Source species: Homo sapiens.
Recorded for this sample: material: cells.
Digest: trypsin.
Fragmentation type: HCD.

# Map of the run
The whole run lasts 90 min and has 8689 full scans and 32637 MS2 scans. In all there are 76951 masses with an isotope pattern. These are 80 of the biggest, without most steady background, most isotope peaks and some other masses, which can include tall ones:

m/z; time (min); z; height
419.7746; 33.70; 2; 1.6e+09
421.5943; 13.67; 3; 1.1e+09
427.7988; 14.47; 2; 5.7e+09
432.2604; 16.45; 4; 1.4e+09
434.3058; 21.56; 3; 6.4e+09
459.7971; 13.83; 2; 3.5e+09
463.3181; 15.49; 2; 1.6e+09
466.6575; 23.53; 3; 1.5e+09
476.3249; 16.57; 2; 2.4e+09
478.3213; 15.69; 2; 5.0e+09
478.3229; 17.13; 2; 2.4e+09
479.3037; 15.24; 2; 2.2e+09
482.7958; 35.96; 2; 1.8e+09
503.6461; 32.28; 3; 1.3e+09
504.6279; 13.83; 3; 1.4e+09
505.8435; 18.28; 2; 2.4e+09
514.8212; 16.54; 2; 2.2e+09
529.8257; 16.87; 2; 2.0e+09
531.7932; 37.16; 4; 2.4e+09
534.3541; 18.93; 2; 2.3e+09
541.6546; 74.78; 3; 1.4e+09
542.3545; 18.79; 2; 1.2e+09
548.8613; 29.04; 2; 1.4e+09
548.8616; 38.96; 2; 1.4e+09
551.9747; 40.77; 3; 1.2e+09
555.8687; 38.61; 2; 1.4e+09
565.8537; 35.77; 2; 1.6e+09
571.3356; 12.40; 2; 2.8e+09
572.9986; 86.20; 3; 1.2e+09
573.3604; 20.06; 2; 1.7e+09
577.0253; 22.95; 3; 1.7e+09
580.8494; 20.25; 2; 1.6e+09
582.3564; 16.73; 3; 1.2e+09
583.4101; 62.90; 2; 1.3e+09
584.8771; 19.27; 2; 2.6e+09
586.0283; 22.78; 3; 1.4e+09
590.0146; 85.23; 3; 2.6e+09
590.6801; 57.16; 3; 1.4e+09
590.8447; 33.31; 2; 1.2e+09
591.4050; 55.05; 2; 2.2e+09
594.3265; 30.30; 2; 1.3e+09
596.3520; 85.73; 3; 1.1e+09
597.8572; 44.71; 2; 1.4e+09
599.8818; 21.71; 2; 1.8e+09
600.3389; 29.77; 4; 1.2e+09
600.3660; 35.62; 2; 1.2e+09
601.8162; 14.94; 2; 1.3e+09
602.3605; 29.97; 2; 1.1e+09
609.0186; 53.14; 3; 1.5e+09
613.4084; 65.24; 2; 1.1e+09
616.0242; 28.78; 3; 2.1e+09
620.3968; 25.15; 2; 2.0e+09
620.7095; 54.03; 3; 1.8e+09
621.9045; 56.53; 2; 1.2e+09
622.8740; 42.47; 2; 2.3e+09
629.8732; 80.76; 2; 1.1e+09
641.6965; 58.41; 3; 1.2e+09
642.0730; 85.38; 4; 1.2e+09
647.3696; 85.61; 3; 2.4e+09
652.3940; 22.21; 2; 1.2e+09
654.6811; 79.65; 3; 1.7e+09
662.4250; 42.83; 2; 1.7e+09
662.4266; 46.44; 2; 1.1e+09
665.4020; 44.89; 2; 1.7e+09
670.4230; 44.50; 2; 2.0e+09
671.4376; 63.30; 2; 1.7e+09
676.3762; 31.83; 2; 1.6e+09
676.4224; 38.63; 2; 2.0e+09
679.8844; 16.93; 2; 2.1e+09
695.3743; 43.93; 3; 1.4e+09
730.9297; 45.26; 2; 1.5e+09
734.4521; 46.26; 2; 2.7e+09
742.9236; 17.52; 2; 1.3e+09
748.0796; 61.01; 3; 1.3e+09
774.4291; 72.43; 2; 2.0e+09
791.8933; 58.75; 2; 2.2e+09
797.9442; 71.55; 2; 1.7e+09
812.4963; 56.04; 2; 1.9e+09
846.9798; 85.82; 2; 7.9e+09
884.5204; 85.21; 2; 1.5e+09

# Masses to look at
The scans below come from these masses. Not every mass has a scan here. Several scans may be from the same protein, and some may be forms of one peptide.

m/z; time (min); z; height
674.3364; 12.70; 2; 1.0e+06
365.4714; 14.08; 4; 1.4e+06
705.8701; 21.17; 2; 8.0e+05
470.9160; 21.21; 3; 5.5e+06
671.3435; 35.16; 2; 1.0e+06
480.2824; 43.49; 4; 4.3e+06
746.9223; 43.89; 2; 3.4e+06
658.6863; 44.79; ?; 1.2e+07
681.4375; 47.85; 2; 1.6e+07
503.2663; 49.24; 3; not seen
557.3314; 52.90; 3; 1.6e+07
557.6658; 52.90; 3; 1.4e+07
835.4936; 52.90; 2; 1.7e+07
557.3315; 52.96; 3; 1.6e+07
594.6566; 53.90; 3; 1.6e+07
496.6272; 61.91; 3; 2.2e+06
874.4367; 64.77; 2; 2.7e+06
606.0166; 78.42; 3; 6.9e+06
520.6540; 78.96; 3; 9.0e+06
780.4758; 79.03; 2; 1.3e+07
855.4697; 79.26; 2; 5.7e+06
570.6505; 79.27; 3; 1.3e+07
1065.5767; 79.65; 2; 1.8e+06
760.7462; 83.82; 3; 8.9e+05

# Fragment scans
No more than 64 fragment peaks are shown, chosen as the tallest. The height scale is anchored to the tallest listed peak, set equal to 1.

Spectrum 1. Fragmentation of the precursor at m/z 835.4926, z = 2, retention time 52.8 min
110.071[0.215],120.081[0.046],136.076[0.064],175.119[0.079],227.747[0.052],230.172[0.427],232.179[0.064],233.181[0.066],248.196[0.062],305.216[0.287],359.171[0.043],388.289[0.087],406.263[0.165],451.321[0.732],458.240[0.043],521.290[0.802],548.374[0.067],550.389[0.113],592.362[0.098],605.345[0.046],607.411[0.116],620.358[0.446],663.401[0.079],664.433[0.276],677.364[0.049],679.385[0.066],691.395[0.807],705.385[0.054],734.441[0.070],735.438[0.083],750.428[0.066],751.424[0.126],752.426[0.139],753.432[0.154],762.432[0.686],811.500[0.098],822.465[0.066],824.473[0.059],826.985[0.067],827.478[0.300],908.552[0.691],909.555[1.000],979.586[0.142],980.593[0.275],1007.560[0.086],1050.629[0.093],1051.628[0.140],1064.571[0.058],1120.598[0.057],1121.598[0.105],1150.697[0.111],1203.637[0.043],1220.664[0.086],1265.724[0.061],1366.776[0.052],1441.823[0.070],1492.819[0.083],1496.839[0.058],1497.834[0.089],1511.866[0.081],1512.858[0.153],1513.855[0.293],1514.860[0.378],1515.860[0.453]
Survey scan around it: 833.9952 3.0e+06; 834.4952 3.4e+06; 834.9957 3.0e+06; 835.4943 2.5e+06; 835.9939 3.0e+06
Peak assignments: 451.321 -> y1+, 550.389 -> y2+, 607.411 -> y3+, 664.433 -> y4+, 811.500 -> y5+, 908.552 -> y6+, 979.586 -> y7+, 1050.629 -> y8+, 406.263 -> b1+, 521.290 -> b2+, 620.358 -> b3+, 691.395 -> b4+, 762.432 -> b5+, 1120.598 -> b9+, 592.362 -> a3+, 663.401 -> a4+, 734.441 -> a5+, 826.985 -> precursor-NH3++, 359.171 -> int. PFGG, 458.240 -> int. PFGGV, 120.081 -> imm(F), 305.216 -> tag ion
Match: (tmtpro)-TDVAAPFGGVK(tmtpro), probability 99%
Source protein: Mitochondrial 10-formyltetrahydrofolate dehydrogenase (ALDH1L2, Q3SY69)

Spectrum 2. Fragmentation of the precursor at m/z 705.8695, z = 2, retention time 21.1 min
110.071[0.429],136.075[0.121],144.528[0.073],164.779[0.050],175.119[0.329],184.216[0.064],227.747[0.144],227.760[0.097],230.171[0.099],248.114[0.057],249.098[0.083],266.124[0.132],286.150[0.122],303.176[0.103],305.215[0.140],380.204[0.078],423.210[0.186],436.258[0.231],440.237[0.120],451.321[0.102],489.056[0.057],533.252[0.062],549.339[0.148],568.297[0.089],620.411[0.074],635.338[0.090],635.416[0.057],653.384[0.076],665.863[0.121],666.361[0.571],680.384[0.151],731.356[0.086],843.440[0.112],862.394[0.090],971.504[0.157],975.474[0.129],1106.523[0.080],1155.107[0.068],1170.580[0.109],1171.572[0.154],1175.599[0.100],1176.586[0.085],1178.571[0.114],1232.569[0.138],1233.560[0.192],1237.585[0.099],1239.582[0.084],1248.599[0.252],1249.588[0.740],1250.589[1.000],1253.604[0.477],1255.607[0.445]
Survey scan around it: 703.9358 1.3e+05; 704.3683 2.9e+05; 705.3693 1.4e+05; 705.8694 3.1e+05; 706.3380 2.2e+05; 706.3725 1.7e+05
Peak assignments: 175.119 -> y1+, 303.176 -> y2+, 440.237 -> y3+, 568.297 -> y4+, 731.356 -> y5+, 862.394 -> y6+, 975.474 -> y7+, 436.258 -> b1+, 549.339 -> b2+, 680.384 -> b3+, 843.440 -> b4+, 971.504 -> b5+, 286.150 -> y2-NH3+, 423.210 -> y3-NH3+, 110.071 -> imm(H), 136.075 -> imm(Y), 305.215 -> tag ion
Match: (tmtpro)-MLMYQHQR, probability 99%
Source protein: tRNA (guanine(26)-N(2))-dimethyltransferase (TRMT1, Q9NXH9)

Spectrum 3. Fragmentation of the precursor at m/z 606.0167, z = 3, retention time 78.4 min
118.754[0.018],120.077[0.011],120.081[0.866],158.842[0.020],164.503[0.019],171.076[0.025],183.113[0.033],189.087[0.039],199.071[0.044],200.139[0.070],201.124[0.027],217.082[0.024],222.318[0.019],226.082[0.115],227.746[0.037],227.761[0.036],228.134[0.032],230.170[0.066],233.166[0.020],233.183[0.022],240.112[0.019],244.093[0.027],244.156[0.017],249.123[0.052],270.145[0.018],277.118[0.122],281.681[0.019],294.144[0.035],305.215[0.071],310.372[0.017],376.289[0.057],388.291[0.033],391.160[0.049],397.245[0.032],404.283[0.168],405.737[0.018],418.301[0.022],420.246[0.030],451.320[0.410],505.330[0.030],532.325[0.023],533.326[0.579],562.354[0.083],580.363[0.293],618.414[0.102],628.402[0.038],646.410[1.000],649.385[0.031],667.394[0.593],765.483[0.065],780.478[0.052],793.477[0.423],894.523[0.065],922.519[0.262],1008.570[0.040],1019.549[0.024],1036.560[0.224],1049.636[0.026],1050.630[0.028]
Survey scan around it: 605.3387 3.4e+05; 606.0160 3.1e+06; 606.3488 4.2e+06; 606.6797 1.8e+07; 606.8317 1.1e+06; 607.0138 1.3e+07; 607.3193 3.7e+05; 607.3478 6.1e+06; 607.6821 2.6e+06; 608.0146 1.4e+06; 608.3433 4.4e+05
Peak assignments: 451.320 -> y1+, 580.363 -> y2+, 667.394 -> y3+, 780.478 -> y4+, 894.523 -> y5+, 404.283 -> b1+, 533.326 -> b2+, 646.410 -> b3+, 793.477 -> b4+, 922.519 -> b5+, 1036.560 -> b6+, 562.354 -> y2-H2O+, 281.681 -> y2-H2O++, 649.385 -> y3-H2O+, 628.402 -> b3-H2O+, 376.289 -> a1+, 505.330 -> a2+, 618.414 -> a3+, 765.483 -> a4+, 1008.570 -> a6+, 183.113 -> int. LS-H2O, 189.087 -> int. SE-CO, 199.071 -> int. SE-H2O, 200.139 -> int. NL-CO, 201.124 -> int. LS, 217.082 -> int. SE, 226.082 -> int. EN-H2O, 228.134 -> int. NL, 244.093 -> int. EN, 249.123 -> int. FE-CO, 277.118 -> int. FE, 391.160 -> int. FEN, 120.081 -> imm(F), 305.215 -> tag ion
Match: (tmtpro)-VELFENLSEK(tmtpro), probability 99%
Source protein: Dystonin (DST, Q03001)

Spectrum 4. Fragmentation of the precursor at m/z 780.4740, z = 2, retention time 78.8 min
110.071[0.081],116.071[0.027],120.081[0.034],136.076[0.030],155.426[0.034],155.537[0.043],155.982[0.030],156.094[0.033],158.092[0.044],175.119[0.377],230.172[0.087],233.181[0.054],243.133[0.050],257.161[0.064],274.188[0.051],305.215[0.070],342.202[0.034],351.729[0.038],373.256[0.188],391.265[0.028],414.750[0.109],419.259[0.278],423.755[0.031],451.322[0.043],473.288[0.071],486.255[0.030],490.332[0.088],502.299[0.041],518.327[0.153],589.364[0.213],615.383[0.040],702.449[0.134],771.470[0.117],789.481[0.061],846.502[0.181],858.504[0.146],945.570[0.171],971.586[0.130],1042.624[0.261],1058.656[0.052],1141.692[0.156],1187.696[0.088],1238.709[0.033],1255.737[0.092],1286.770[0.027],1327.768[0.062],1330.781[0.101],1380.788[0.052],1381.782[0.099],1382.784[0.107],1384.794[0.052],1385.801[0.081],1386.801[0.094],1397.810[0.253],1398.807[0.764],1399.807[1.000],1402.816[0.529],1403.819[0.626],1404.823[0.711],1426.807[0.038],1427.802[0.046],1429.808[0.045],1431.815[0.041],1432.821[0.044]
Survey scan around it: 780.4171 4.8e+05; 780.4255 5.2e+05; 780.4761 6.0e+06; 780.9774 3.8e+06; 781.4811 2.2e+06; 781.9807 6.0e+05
Peak assignments: 175.119 -> y1+, 274.188 -> y2+, 373.256 -> y3+, 502.299 -> y4+, 615.383 -> y5+, 771.470 -> y7+, 858.504 -> y8+, 971.586 -> y9+, 1042.624 -> y10+, 1141.692 -> y11+, 419.259 -> b1+, 518.327 -> b2+, 589.364 -> b3+, 702.449 -> b4+, 789.481 -> b5+, 846.502 -> b6+, 945.570 -> b7+, 1058.656 -> b8+, 1187.696 -> b9+, 1286.770 -> b10+, 158.092 -> y1-NH3+, 257.161 -> y2-NH3+, 391.265 -> a1+, 490.332 -> a2+, 342.202 -> int. VLE, 305.215 -> tag ion
Match: (tmtpro)-NVALSGVLEVVR, probability 99%
Source protein: E3 ubiquitin-protein ligase TRIM65 (TRIM65, Q6PJ69)

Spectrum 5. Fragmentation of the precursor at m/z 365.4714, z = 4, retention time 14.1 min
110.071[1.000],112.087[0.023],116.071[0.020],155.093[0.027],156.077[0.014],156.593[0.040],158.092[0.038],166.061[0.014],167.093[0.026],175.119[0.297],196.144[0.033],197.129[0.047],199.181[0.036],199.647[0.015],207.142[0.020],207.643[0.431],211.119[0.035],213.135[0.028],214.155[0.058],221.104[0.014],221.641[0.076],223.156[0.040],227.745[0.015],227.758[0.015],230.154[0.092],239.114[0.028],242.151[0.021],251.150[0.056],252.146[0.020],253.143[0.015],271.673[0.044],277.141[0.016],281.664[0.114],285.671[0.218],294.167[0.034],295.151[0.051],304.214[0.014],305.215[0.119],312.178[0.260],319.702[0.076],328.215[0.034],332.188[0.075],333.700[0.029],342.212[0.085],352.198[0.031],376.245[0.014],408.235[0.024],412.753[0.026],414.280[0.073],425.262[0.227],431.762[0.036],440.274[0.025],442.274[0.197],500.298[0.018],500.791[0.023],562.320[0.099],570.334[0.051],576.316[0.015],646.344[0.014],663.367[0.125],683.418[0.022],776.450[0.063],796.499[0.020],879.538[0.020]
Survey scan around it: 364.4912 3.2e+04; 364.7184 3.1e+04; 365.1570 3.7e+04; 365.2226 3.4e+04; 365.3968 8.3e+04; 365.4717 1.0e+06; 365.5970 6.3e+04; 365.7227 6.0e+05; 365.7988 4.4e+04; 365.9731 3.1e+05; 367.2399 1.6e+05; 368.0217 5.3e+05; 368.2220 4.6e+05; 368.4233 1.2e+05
Peak assignments: 175.119 -> y1+, 312.178 -> y2+, 156.593 -> y2++, 425.262 -> y3+, 213.135 -> y3++, 562.320 -> y4+, 281.664 -> y4++, 663.367 -> y5+, 332.188 -> y5++, 776.450 -> y6+, 442.274 -> b1+, 221.641 -> b1++, 570.334 -> b2+, 285.671 -> b2++, 683.418 -> b3+, 342.212 -> b3++, 796.499 -> b4+, 158.092 -> y1-NH3+, 294.167 -> y2-H2O+, 295.151 -> y2-NH3+, 408.235 -> y3-NH3+, 646.344 -> y5-NH3+, 500.298 -> y8-H2O++, 500.791 -> y8-NH3++, 333.700 -> b3-NH3++, 879.538 -> b5-H2O+, 440.274 -> b5-H2O++, 414.280 -> a1+, 211.119 -> int. TH-CO, 214.155 -> int. QL-CO, 221.104 -> int. TH-H2O, 223.156 -> int. HL-CO, 239.114 -> int. TH, 242.151 -> int. QL, 251.150 -> int. HL, 352.198 -> int. LTH, 110.071 -> imm(H), 112.087 -> imm(R-NH3), 305.215 -> tag ion
Match: (tmtpro)-HQLLTHLHR, probability 99%
Source protein: Separin (ESPL1, Q14674)

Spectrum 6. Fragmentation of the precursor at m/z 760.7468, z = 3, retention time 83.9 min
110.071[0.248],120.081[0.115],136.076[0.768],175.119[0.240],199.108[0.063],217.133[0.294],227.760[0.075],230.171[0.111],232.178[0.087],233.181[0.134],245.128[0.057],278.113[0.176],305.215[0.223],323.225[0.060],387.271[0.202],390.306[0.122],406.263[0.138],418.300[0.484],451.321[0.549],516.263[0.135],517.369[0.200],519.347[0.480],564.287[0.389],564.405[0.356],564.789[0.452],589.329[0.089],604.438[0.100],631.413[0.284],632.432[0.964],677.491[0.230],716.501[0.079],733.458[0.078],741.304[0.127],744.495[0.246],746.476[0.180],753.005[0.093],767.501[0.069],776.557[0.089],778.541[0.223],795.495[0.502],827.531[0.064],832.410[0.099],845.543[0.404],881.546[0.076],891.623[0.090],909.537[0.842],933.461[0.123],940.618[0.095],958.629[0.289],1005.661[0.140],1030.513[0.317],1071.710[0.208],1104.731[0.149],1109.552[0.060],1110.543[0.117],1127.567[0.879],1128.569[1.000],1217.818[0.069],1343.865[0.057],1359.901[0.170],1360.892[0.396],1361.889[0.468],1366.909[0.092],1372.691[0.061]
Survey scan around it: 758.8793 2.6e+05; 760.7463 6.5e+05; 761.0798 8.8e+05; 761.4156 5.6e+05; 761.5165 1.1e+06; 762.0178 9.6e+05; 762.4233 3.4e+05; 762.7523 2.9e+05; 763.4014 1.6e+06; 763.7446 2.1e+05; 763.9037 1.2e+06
Peak assignments: 175.119 -> y1+, 387.271 -> y3+, 589.329 -> y5+, 832.410 -> y7+, 933.461 -> y8+, 1030.513 -> y9+, 1127.567 -> y10+, 564.287 -> y10++, 406.263 -> b1+, 519.347 -> b2+, 632.432 -> b3+, 795.495 -> b4+, 909.537 -> b5+, 1109.552 -> y10-H2O+, 1110.543 -> y10-NH3+, 604.438 -> a3+, 767.501 -> a4+, 881.546 -> a5+, 199.108 -> int. PT, 217.133 -> int. PF-CO, 245.128 -> int. PF, 278.113 -> int. YN, 120.081 -> imm(F), 136.076 -> imm(Y), 305.215 -> tag ion, 564.789 -> y10++ iso1, 1128.569 -> y10+ iso1
Match: (tmtpro)-TLLYNPFPPTNESDVIR, probability 99%
Source protein: U3 small nucleolar RNA-associated protein 4 homolog (UTP4, Q969X6)

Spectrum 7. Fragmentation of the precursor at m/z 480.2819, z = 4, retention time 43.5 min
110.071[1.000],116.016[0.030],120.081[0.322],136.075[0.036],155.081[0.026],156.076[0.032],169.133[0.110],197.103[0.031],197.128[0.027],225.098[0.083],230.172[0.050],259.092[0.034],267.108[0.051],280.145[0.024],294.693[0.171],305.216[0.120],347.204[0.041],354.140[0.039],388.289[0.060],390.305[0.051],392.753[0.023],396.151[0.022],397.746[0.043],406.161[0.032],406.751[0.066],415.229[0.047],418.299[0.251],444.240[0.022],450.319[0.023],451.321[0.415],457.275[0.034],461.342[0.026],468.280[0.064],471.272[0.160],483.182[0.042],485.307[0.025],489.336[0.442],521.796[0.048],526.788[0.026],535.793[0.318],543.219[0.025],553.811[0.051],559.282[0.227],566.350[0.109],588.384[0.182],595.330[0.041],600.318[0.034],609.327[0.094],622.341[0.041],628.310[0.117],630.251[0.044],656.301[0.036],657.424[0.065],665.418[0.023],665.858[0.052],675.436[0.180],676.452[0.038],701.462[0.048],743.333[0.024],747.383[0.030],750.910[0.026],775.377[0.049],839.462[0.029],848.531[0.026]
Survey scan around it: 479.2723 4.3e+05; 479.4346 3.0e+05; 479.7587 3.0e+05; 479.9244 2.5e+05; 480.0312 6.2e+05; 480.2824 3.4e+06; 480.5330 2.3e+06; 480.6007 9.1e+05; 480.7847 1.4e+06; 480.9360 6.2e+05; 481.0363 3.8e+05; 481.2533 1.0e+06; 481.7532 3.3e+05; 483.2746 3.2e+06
Peak assignments: 451.321 -> y1+, 588.384 -> y2+, 294.693 -> y2++, 701.462 -> y3+, 848.531 -> y4+, 553.811 -> y6++, 622.341 -> y7++, 415.229 -> y7+++, 444.240 -> y8+++, 750.910 -> y10++, 418.299 -> b1+, 489.336 -> b2+, 675.436 -> b4+, 406.751 -> b5++, 471.272 -> b6++, 535.793 -> b7++, 609.327 -> b8++, 657.424 -> b4-H2O+, 397.746 -> b5-H2O++, 526.788 -> b7-H2O++, 600.318 -> b8-H2O++, 390.305 -> a1+, 461.342 -> a2+, 197.103 -> int. SH-CO, 225.098 -> int. SH, 259.092 -> int. EE, 267.108 -> int. HE, 354.140 -> int. SHE, 396.151 -> int. HEE, 406.161 -> int. EEF, 483.182 -> int. SHEE, 543.219 -> int. HEEF, 110.071 -> imm(H), 120.081 -> imm(F), 305.216 -> tag ion
Match: (tmtpro)-LAVSHEEFLHK(tmtpro), probability 99%
Source protein: Dystonin (DST, Q03001)

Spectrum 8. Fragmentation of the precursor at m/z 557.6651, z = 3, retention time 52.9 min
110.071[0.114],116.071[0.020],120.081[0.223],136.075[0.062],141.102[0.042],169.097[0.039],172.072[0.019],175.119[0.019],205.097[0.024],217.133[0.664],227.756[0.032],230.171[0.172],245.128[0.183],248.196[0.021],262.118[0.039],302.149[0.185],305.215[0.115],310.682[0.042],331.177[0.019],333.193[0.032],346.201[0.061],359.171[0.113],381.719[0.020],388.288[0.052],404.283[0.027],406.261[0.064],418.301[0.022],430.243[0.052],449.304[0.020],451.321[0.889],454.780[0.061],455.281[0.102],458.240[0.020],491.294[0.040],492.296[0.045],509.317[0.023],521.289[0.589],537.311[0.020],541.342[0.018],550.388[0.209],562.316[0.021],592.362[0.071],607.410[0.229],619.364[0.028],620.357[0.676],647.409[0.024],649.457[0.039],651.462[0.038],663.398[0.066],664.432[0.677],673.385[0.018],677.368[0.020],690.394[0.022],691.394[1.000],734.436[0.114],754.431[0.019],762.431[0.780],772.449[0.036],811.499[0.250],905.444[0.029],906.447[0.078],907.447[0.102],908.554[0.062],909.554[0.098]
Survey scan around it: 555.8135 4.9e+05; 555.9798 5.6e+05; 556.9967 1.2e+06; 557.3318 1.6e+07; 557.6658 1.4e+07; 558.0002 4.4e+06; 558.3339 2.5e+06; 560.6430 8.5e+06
Peak assignments: 451.321 -> y1+, 550.388 -> y2+, 607.410 -> y3+, 664.432 -> y4+, 811.499 -> y5+, 908.554 -> y6+, 454.780 -> y6++, 406.261 -> b1+, 521.289 -> b2+, 620.357 -> b3+, 691.394 -> b4+, 762.431 -> b5+, 647.409 -> y4-NH3+, 673.385 -> b4-H2O+, 592.362 -> a3+, 663.398 -> a4+, 734.436 -> a5+, 141.102 -> int. AP-CO, 169.097 -> int. AP, 205.097 -> int. FG, 217.133 -> int. PF-CO, 245.128 -> int. PF, 262.118 -> int. FGG, 302.149 -> int. PFG, 359.171 -> int. PFGG, 458.240 -> int. PFGGV, 120.081 -> imm(F), 305.215 -> tag ion, 455.281 -> y6++ iso1, 909.554 -> y6+ iso1
Match: (tmtpro)-TDVAAPFGGVK(tmtpro) as its M+1 isotope, probability 99%
Source protein: Mitochondrial 10-formyltetrahydrofolate dehydrogenase (ALDH1L2, Q3SY69)

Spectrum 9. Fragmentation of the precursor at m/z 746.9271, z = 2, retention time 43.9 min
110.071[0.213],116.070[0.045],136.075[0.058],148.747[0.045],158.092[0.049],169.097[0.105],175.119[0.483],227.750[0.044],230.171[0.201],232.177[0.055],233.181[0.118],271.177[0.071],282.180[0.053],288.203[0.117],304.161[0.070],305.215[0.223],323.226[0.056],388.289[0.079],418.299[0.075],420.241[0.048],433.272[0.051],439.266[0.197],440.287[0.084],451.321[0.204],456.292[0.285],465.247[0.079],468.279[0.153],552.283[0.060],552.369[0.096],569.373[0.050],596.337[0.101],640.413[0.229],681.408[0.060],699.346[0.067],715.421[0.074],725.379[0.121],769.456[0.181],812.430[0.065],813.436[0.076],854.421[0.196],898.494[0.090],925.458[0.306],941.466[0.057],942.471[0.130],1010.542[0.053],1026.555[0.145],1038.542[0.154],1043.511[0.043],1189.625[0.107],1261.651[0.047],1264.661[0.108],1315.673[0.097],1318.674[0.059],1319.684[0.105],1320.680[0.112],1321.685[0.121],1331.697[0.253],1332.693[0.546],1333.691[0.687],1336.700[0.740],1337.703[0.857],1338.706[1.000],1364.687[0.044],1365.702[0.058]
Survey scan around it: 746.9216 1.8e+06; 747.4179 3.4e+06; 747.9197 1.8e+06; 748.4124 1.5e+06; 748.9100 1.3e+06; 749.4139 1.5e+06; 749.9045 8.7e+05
Peak assignments: 451.321 -> y1+, 552.369 -> y2+, 681.408 -> y3+, 465.247 -> b1+, 552.283 -> b2+, 699.346 -> b3+, 812.430 -> b4+, 941.466 -> b5+, 305.215 -> tag ion
Match: (tmtpro)-C(cam)SFLETK(tmtpro), probability 90%
Source protein: Dystonin (DST, Q03001)

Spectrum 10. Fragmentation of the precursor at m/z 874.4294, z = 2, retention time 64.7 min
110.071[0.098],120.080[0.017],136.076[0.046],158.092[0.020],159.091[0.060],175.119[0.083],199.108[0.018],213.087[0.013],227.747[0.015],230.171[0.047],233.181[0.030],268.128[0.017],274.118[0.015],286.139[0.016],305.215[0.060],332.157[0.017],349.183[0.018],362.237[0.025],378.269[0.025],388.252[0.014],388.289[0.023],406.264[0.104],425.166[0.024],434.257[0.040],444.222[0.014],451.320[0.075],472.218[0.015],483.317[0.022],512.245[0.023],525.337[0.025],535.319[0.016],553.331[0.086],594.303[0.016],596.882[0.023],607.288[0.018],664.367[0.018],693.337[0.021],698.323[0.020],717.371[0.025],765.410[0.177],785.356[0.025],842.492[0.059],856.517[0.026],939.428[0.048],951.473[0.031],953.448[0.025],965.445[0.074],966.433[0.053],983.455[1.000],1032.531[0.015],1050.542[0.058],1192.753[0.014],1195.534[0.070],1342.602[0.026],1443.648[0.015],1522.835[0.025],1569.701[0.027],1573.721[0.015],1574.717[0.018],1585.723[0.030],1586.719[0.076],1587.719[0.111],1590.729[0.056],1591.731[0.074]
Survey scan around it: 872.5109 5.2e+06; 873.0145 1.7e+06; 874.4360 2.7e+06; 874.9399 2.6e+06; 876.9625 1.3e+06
Peak assignments: 175.119 -> y1+, 349.183 -> y3+, 512.245 -> y4+, 698.323 -> y5+, 785.356 -> y6+, 983.455 -> y8+, 1195.534 -> y10+, 1342.602 -> y11+, 406.264 -> b1+, 553.331 -> b2+, 765.410 -> b4+, 1050.542 -> b7+, 158.092 -> y1-NH3+, 332.157 -> y3-NH3+, 965.445 -> y8-H2O+, 966.433 -> y8-NH3+, 535.319 -> b2-H2O+, 1032.531 -> b7-H2O+, 378.269 -> a1+, 525.337 -> a2+, 199.108 -> int. PT, 213.087 -> int. PD, 268.128 -> int. PTS-H2O, 274.118 -> int. SW, 286.139 -> int. PTS, 472.218 -> int. PTSW, 120.080 -> imm(F), 136.076 -> imm(Y), 159.091 -> imm(W), 305.215 -> tag ion
Match: (tmtpro)-TFPDPTSWYSSR, probability 90%
Source protein: Serine/threonine-protein kinase ATR (ATR, Q13535)

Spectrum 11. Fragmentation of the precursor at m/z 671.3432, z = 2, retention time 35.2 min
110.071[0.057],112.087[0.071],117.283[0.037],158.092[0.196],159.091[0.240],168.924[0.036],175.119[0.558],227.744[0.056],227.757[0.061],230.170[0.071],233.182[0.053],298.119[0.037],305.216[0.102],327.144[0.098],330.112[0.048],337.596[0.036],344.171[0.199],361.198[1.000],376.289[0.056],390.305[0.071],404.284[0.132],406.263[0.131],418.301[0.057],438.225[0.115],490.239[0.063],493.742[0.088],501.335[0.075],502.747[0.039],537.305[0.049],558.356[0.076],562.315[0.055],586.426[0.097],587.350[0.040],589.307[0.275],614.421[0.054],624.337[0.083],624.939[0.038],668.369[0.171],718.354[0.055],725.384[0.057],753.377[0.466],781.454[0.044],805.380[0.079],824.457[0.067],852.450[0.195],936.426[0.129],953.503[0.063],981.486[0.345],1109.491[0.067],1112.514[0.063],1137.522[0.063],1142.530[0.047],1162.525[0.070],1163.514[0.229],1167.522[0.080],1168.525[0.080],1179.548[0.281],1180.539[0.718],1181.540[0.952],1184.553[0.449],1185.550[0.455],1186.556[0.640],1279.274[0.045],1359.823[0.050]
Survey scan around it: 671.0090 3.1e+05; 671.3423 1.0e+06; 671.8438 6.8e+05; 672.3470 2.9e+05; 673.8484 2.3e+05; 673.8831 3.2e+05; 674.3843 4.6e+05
Peak assignments: 175.119 -> y1+, 361.198 -> y2+, 490.239 -> y3+, 936.426 -> y7+, 406.263 -> b1+, 852.450 -> b5+, 981.486 -> b6+, 158.092 -> y1-NH3+, 344.171 -> y2-NH3+, 112.087 -> imm(R-NH3), 159.091 -> imm(W), 305.216 -> tag ion
Match: (tmtpro)-TVTDMEWR, probability 90%
Source protein: EMILIN-1 (EMILIN1, Q9Y6C2)

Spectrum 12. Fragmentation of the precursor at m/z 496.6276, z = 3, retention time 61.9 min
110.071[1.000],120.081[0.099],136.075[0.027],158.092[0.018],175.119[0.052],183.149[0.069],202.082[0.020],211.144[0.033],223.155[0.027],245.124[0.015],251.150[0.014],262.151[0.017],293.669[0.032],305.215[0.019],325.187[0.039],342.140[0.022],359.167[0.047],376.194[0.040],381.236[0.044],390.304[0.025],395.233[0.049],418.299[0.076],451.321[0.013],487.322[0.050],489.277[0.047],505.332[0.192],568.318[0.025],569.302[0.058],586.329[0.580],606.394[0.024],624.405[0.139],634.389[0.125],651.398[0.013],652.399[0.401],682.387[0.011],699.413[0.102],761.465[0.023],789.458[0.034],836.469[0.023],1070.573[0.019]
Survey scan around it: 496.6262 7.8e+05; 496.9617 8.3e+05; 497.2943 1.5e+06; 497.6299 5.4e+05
Peak assignments: 175.119 -> y1+, 262.151 -> y2+, 376.194 -> y3+, 489.277 -> y4+, 586.329 -> y5+, 293.669 -> y5++, 699.413 -> y6+, 836.469 -> y7+, 1070.573 -> y9+, 418.299 -> b1+, 505.332 -> b2+, 652.399 -> b3+, 789.458 -> b4+, 395.233 -> b4++, 158.092 -> y1-NH3+, 245.124 -> y2-NH3+, 359.167 -> y3-NH3+, 568.318 -> y5-H2O+, 569.302 -> y5-NH3+, 682.387 -> y6-NH3+, 487.322 -> b2-H2O+, 634.389 -> b3-H2O+, 390.304 -> a1+, 624.405 -> a3+, 761.465 -> a4+, 183.149 -> int. LP-CO, 202.082 -> int. NS, 211.144 -> int. LP, 223.155 -> int. HL-CO, 251.150 -> int. HL, 325.187 -> int. PIN, 110.071 -> imm(H), 120.081 -> imm(F), 305.215 -> tag ion
Match: (tmtpro)-ISFHLPINSR, probability 99%
Source protein: Transmembrane emp24 domain-containing protein 10 (TMED10, P49755)

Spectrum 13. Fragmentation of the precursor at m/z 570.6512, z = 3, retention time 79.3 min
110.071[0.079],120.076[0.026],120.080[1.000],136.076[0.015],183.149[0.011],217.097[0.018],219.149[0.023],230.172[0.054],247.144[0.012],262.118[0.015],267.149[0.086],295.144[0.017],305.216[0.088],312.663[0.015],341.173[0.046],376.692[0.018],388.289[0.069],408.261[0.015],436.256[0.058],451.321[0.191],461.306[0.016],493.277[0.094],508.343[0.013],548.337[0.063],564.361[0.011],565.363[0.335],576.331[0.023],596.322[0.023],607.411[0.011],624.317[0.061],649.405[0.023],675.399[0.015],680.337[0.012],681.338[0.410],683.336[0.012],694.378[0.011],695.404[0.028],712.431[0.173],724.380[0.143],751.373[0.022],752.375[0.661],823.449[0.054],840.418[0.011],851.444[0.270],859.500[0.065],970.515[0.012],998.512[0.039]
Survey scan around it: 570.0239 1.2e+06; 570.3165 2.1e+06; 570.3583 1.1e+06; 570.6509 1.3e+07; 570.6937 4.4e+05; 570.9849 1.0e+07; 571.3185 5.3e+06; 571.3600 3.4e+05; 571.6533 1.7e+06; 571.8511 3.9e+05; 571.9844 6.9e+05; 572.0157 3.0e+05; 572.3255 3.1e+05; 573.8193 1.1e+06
Peak assignments: 451.321 -> y1+, 565.363 -> y2+, 712.431 -> y3+, 859.500 -> y4+, 436.256 -> b1+, 493.277 -> b2+, 624.317 -> b3+, 681.338 -> b4+, 752.375 -> b5+, 851.444 -> b6+, 998.512 -> b7+, 548.337 -> y2-NH3+, 695.404 -> y3-NH3+, 408.261 -> a1+, 596.322 -> a3+, 724.380 -> a5+, 823.449 -> a6+, 970.515 -> a7+, 219.149 -> int. VF-CO, 247.144 -> int. VF, 262.118 -> int. FN, 267.149 -> int. FF-CO, 295.144 -> int. FF, 120.080 -> imm(F), 305.216 -> tag ion
Match: (tmtpro)-MGMGAVFFNK(tmtpro), probability 99%
Source protein: Mitochondrial 10-formyltetrahydrofolate dehydrogenase (ALDH1L2, Q3SY69)

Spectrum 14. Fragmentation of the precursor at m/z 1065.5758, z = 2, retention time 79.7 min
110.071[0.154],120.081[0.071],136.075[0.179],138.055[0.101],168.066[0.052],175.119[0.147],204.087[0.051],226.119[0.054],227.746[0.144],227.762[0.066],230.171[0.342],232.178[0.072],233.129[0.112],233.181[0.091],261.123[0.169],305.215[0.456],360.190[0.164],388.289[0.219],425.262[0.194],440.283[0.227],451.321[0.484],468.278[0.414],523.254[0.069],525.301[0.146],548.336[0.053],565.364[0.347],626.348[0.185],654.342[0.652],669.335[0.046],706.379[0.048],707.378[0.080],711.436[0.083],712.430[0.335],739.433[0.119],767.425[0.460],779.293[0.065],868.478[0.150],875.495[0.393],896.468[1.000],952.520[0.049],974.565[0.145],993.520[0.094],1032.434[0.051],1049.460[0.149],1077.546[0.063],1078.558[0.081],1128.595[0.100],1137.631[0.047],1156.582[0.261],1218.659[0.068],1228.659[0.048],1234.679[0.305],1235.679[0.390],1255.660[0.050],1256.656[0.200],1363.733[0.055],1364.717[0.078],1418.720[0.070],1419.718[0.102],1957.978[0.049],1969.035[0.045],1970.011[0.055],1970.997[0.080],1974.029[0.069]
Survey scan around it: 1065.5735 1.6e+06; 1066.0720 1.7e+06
Peak assignments: 451.321 -> y1+, 565.364 -> y2+, 712.430 -> y3+, 875.495 -> y4+, 974.565 -> y5+, 1137.631 -> y6+, 1234.679 -> y7+, 1363.733 -> y8+, 468.278 -> b1+, 525.301 -> b2+, 654.342 -> b3+, 767.425 -> b4+, 896.468 -> b5+, 993.520 -> b6+, 1156.582 -> b7+, 1255.660 -> b8+, 1418.720 -> b9+, 548.336 -> y2-NH3+, 440.283 -> a1+, 626.348 -> a3+, 739.433 -> a4+, 868.478 -> a5+, 1128.595 -> a7+, 233.129 -> int. PY-CO, 261.123 -> int. PY, 360.190 -> int. PYV, 523.254 -> int. PYVY, 120.081 -> imm(F), 136.075 -> imm(Y), 305.215 -> tag ion, 1235.679 -> y7+ iso1, 1419.718 -> b9+ iso1
Match: (tmtpro)-YGELEPYVYFNK(tmtpro), probability 99%
Source protein: Sideroflexin-2 (SFXN2, Q96NB2)

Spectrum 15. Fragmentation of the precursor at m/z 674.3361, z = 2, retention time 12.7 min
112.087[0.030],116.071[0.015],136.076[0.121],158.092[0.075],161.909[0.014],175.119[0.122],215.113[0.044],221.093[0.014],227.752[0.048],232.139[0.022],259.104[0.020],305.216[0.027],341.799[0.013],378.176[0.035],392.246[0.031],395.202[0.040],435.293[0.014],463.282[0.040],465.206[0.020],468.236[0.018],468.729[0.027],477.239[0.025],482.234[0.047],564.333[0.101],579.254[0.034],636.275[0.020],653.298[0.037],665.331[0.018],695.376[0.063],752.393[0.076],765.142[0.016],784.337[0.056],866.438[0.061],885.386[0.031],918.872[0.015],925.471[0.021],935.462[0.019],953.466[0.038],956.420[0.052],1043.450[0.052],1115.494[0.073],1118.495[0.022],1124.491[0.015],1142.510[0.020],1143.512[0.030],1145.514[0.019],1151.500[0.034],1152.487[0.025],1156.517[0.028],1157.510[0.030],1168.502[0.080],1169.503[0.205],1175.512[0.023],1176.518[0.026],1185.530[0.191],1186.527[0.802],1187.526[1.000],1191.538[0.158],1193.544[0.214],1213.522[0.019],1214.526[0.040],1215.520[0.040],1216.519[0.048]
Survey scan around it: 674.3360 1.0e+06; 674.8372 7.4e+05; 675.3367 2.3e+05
Peak assignments: 175.119 -> y1+, 232.139 -> y2+, 395.202 -> y3+, 482.234 -> y4+, 653.298 -> y6+, 784.337 -> y7+, 885.386 -> y8+, 956.420 -> y9+, 392.246 -> b1+, 463.282 -> b2+, 564.333 -> b3+, 695.376 -> b4+, 752.393 -> b5+, 866.438 -> b6+, 953.466 -> b7+, 158.092 -> y1-NH3+, 215.113 -> y2-NH3+, 378.176 -> y3-NH3+, 465.206 -> y4-NH3+, 579.254 -> y5-NH3+, 636.275 -> y6-NH3+, 935.462 -> b7-H2O+, 1156.517 -> b9-NH3+, 435.293 -> a2+, 925.471 -> a7+, 665.331 -> precursor-H2O++, 259.104 -> int. GNS, 112.087 -> imm(R-NH3), 136.076 -> imm(Y), 305.216 -> tag ion, 1157.510 -> b9-NH3+ iso1
Match: (tmtpro)-SATMGNSYGR, probability 99%
Source protein: Protein FAM83B (FAM83B, Q5T0W9)

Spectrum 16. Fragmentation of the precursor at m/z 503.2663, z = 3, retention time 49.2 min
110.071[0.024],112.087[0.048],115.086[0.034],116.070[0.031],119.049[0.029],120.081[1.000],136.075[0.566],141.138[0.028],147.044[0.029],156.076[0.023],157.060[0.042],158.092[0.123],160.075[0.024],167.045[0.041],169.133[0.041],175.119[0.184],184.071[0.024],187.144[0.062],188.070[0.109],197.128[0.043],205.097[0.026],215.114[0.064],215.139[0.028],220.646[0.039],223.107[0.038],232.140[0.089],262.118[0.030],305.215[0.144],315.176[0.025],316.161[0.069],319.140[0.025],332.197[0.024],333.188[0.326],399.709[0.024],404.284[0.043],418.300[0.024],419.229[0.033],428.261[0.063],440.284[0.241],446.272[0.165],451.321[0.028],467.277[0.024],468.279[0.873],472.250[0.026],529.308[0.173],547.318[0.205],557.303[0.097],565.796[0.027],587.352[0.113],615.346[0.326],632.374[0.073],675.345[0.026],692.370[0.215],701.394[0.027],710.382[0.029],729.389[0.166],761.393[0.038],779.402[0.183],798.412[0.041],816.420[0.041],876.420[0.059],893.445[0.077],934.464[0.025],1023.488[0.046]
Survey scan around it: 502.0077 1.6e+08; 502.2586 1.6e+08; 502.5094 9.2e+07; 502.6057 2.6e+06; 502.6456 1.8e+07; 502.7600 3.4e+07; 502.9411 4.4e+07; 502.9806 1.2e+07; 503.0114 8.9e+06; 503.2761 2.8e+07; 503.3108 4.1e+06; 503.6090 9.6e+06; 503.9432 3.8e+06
Peak assignments: no assignments
Match: unidentified

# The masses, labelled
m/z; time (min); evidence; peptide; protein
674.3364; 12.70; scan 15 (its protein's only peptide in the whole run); (tmtpro)-SATMGNSYGR; FAM83B (rests on one peptide)
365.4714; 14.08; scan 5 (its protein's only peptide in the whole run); (tmtpro)-HQLLTHLHR; ESPL1 (rests on one peptide)
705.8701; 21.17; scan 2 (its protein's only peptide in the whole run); (tmtpro)-MLMYQHQR; TRMT1 (rests on one peptide)
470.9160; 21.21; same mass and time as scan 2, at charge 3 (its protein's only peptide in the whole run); (tmtpro)-MLMYQHQR; TRMT1 (rests on one peptide)
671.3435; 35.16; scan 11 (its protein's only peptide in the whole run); (tmtpro)-TVTDMEWR; EMILIN1 (rests on one peptide)
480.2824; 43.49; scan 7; (tmtpro)-LAVSHEEFLHK(tmtpro); DST
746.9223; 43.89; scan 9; (tmtpro)-C(cam)SFLETK(tmtpro); DST
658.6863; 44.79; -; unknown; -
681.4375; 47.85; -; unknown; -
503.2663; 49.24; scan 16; unknown; -
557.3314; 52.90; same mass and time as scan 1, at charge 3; (tmtpro)-TDVAAPFGGVK(tmtpro); ALDH1L2
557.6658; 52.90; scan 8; (tmtpro)-TDVAAPFGGVK(tmtpro) as its M+1 isotope; ALDH1L2
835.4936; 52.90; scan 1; (tmtpro)-TDVAAPFGGVK(tmtpro); ALDH1L2
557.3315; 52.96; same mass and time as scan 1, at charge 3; (tmtpro)-TDVAAPFGGVK(tmtpro); ALDH1L2
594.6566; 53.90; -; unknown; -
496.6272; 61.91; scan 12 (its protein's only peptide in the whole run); (tmtpro)-ISFHLPINSR; TMED10 (rests on one peptide)
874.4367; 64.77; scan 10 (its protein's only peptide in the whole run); (tmtpro)-TFPDPTSWYSSR; ATR (rests on one peptide)
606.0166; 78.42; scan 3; (tmtpro)-VELFENLSEK(tmtpro); DST
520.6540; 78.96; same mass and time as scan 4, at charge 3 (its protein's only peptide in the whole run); (tmtpro)-NVALSGVLEVVR; TRIM65 (rests on one peptide)
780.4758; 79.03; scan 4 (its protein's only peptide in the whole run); (tmtpro)-NVALSGVLEVVR; TRIM65 (rests on one peptide)
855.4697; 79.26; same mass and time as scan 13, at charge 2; (tmtpro)-MGMGAVFFNK(tmtpro); ALDH1L2
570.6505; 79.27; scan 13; (tmtpro)-MGMGAVFFNK(tmtpro); ALDH1L2
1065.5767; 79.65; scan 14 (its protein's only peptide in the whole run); (tmtpro)-YGELEPYVYFNK(tmtpro); SFXN2 (rests on one peptide)
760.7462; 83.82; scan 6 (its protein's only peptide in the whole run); (tmtpro)-TLLYNPFPPTNESDVIR; UTP4 (rests on one peptide)

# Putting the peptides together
- Scans 1, 8 and 13: 2 peptides of Mitochondrial 10-formyltetrahydrofolate dehydrogenase (ALDH1L2, Q3SY69). These scans cover residues 715-724 and 887-897 of its 923 residues.
- Scans 3, 7 and 9: 3 peptides of Dystonin (DST, Q03001). These scans cover residues 3511-3521, 4268-4277 and 5163-5169 of its 7570 residues.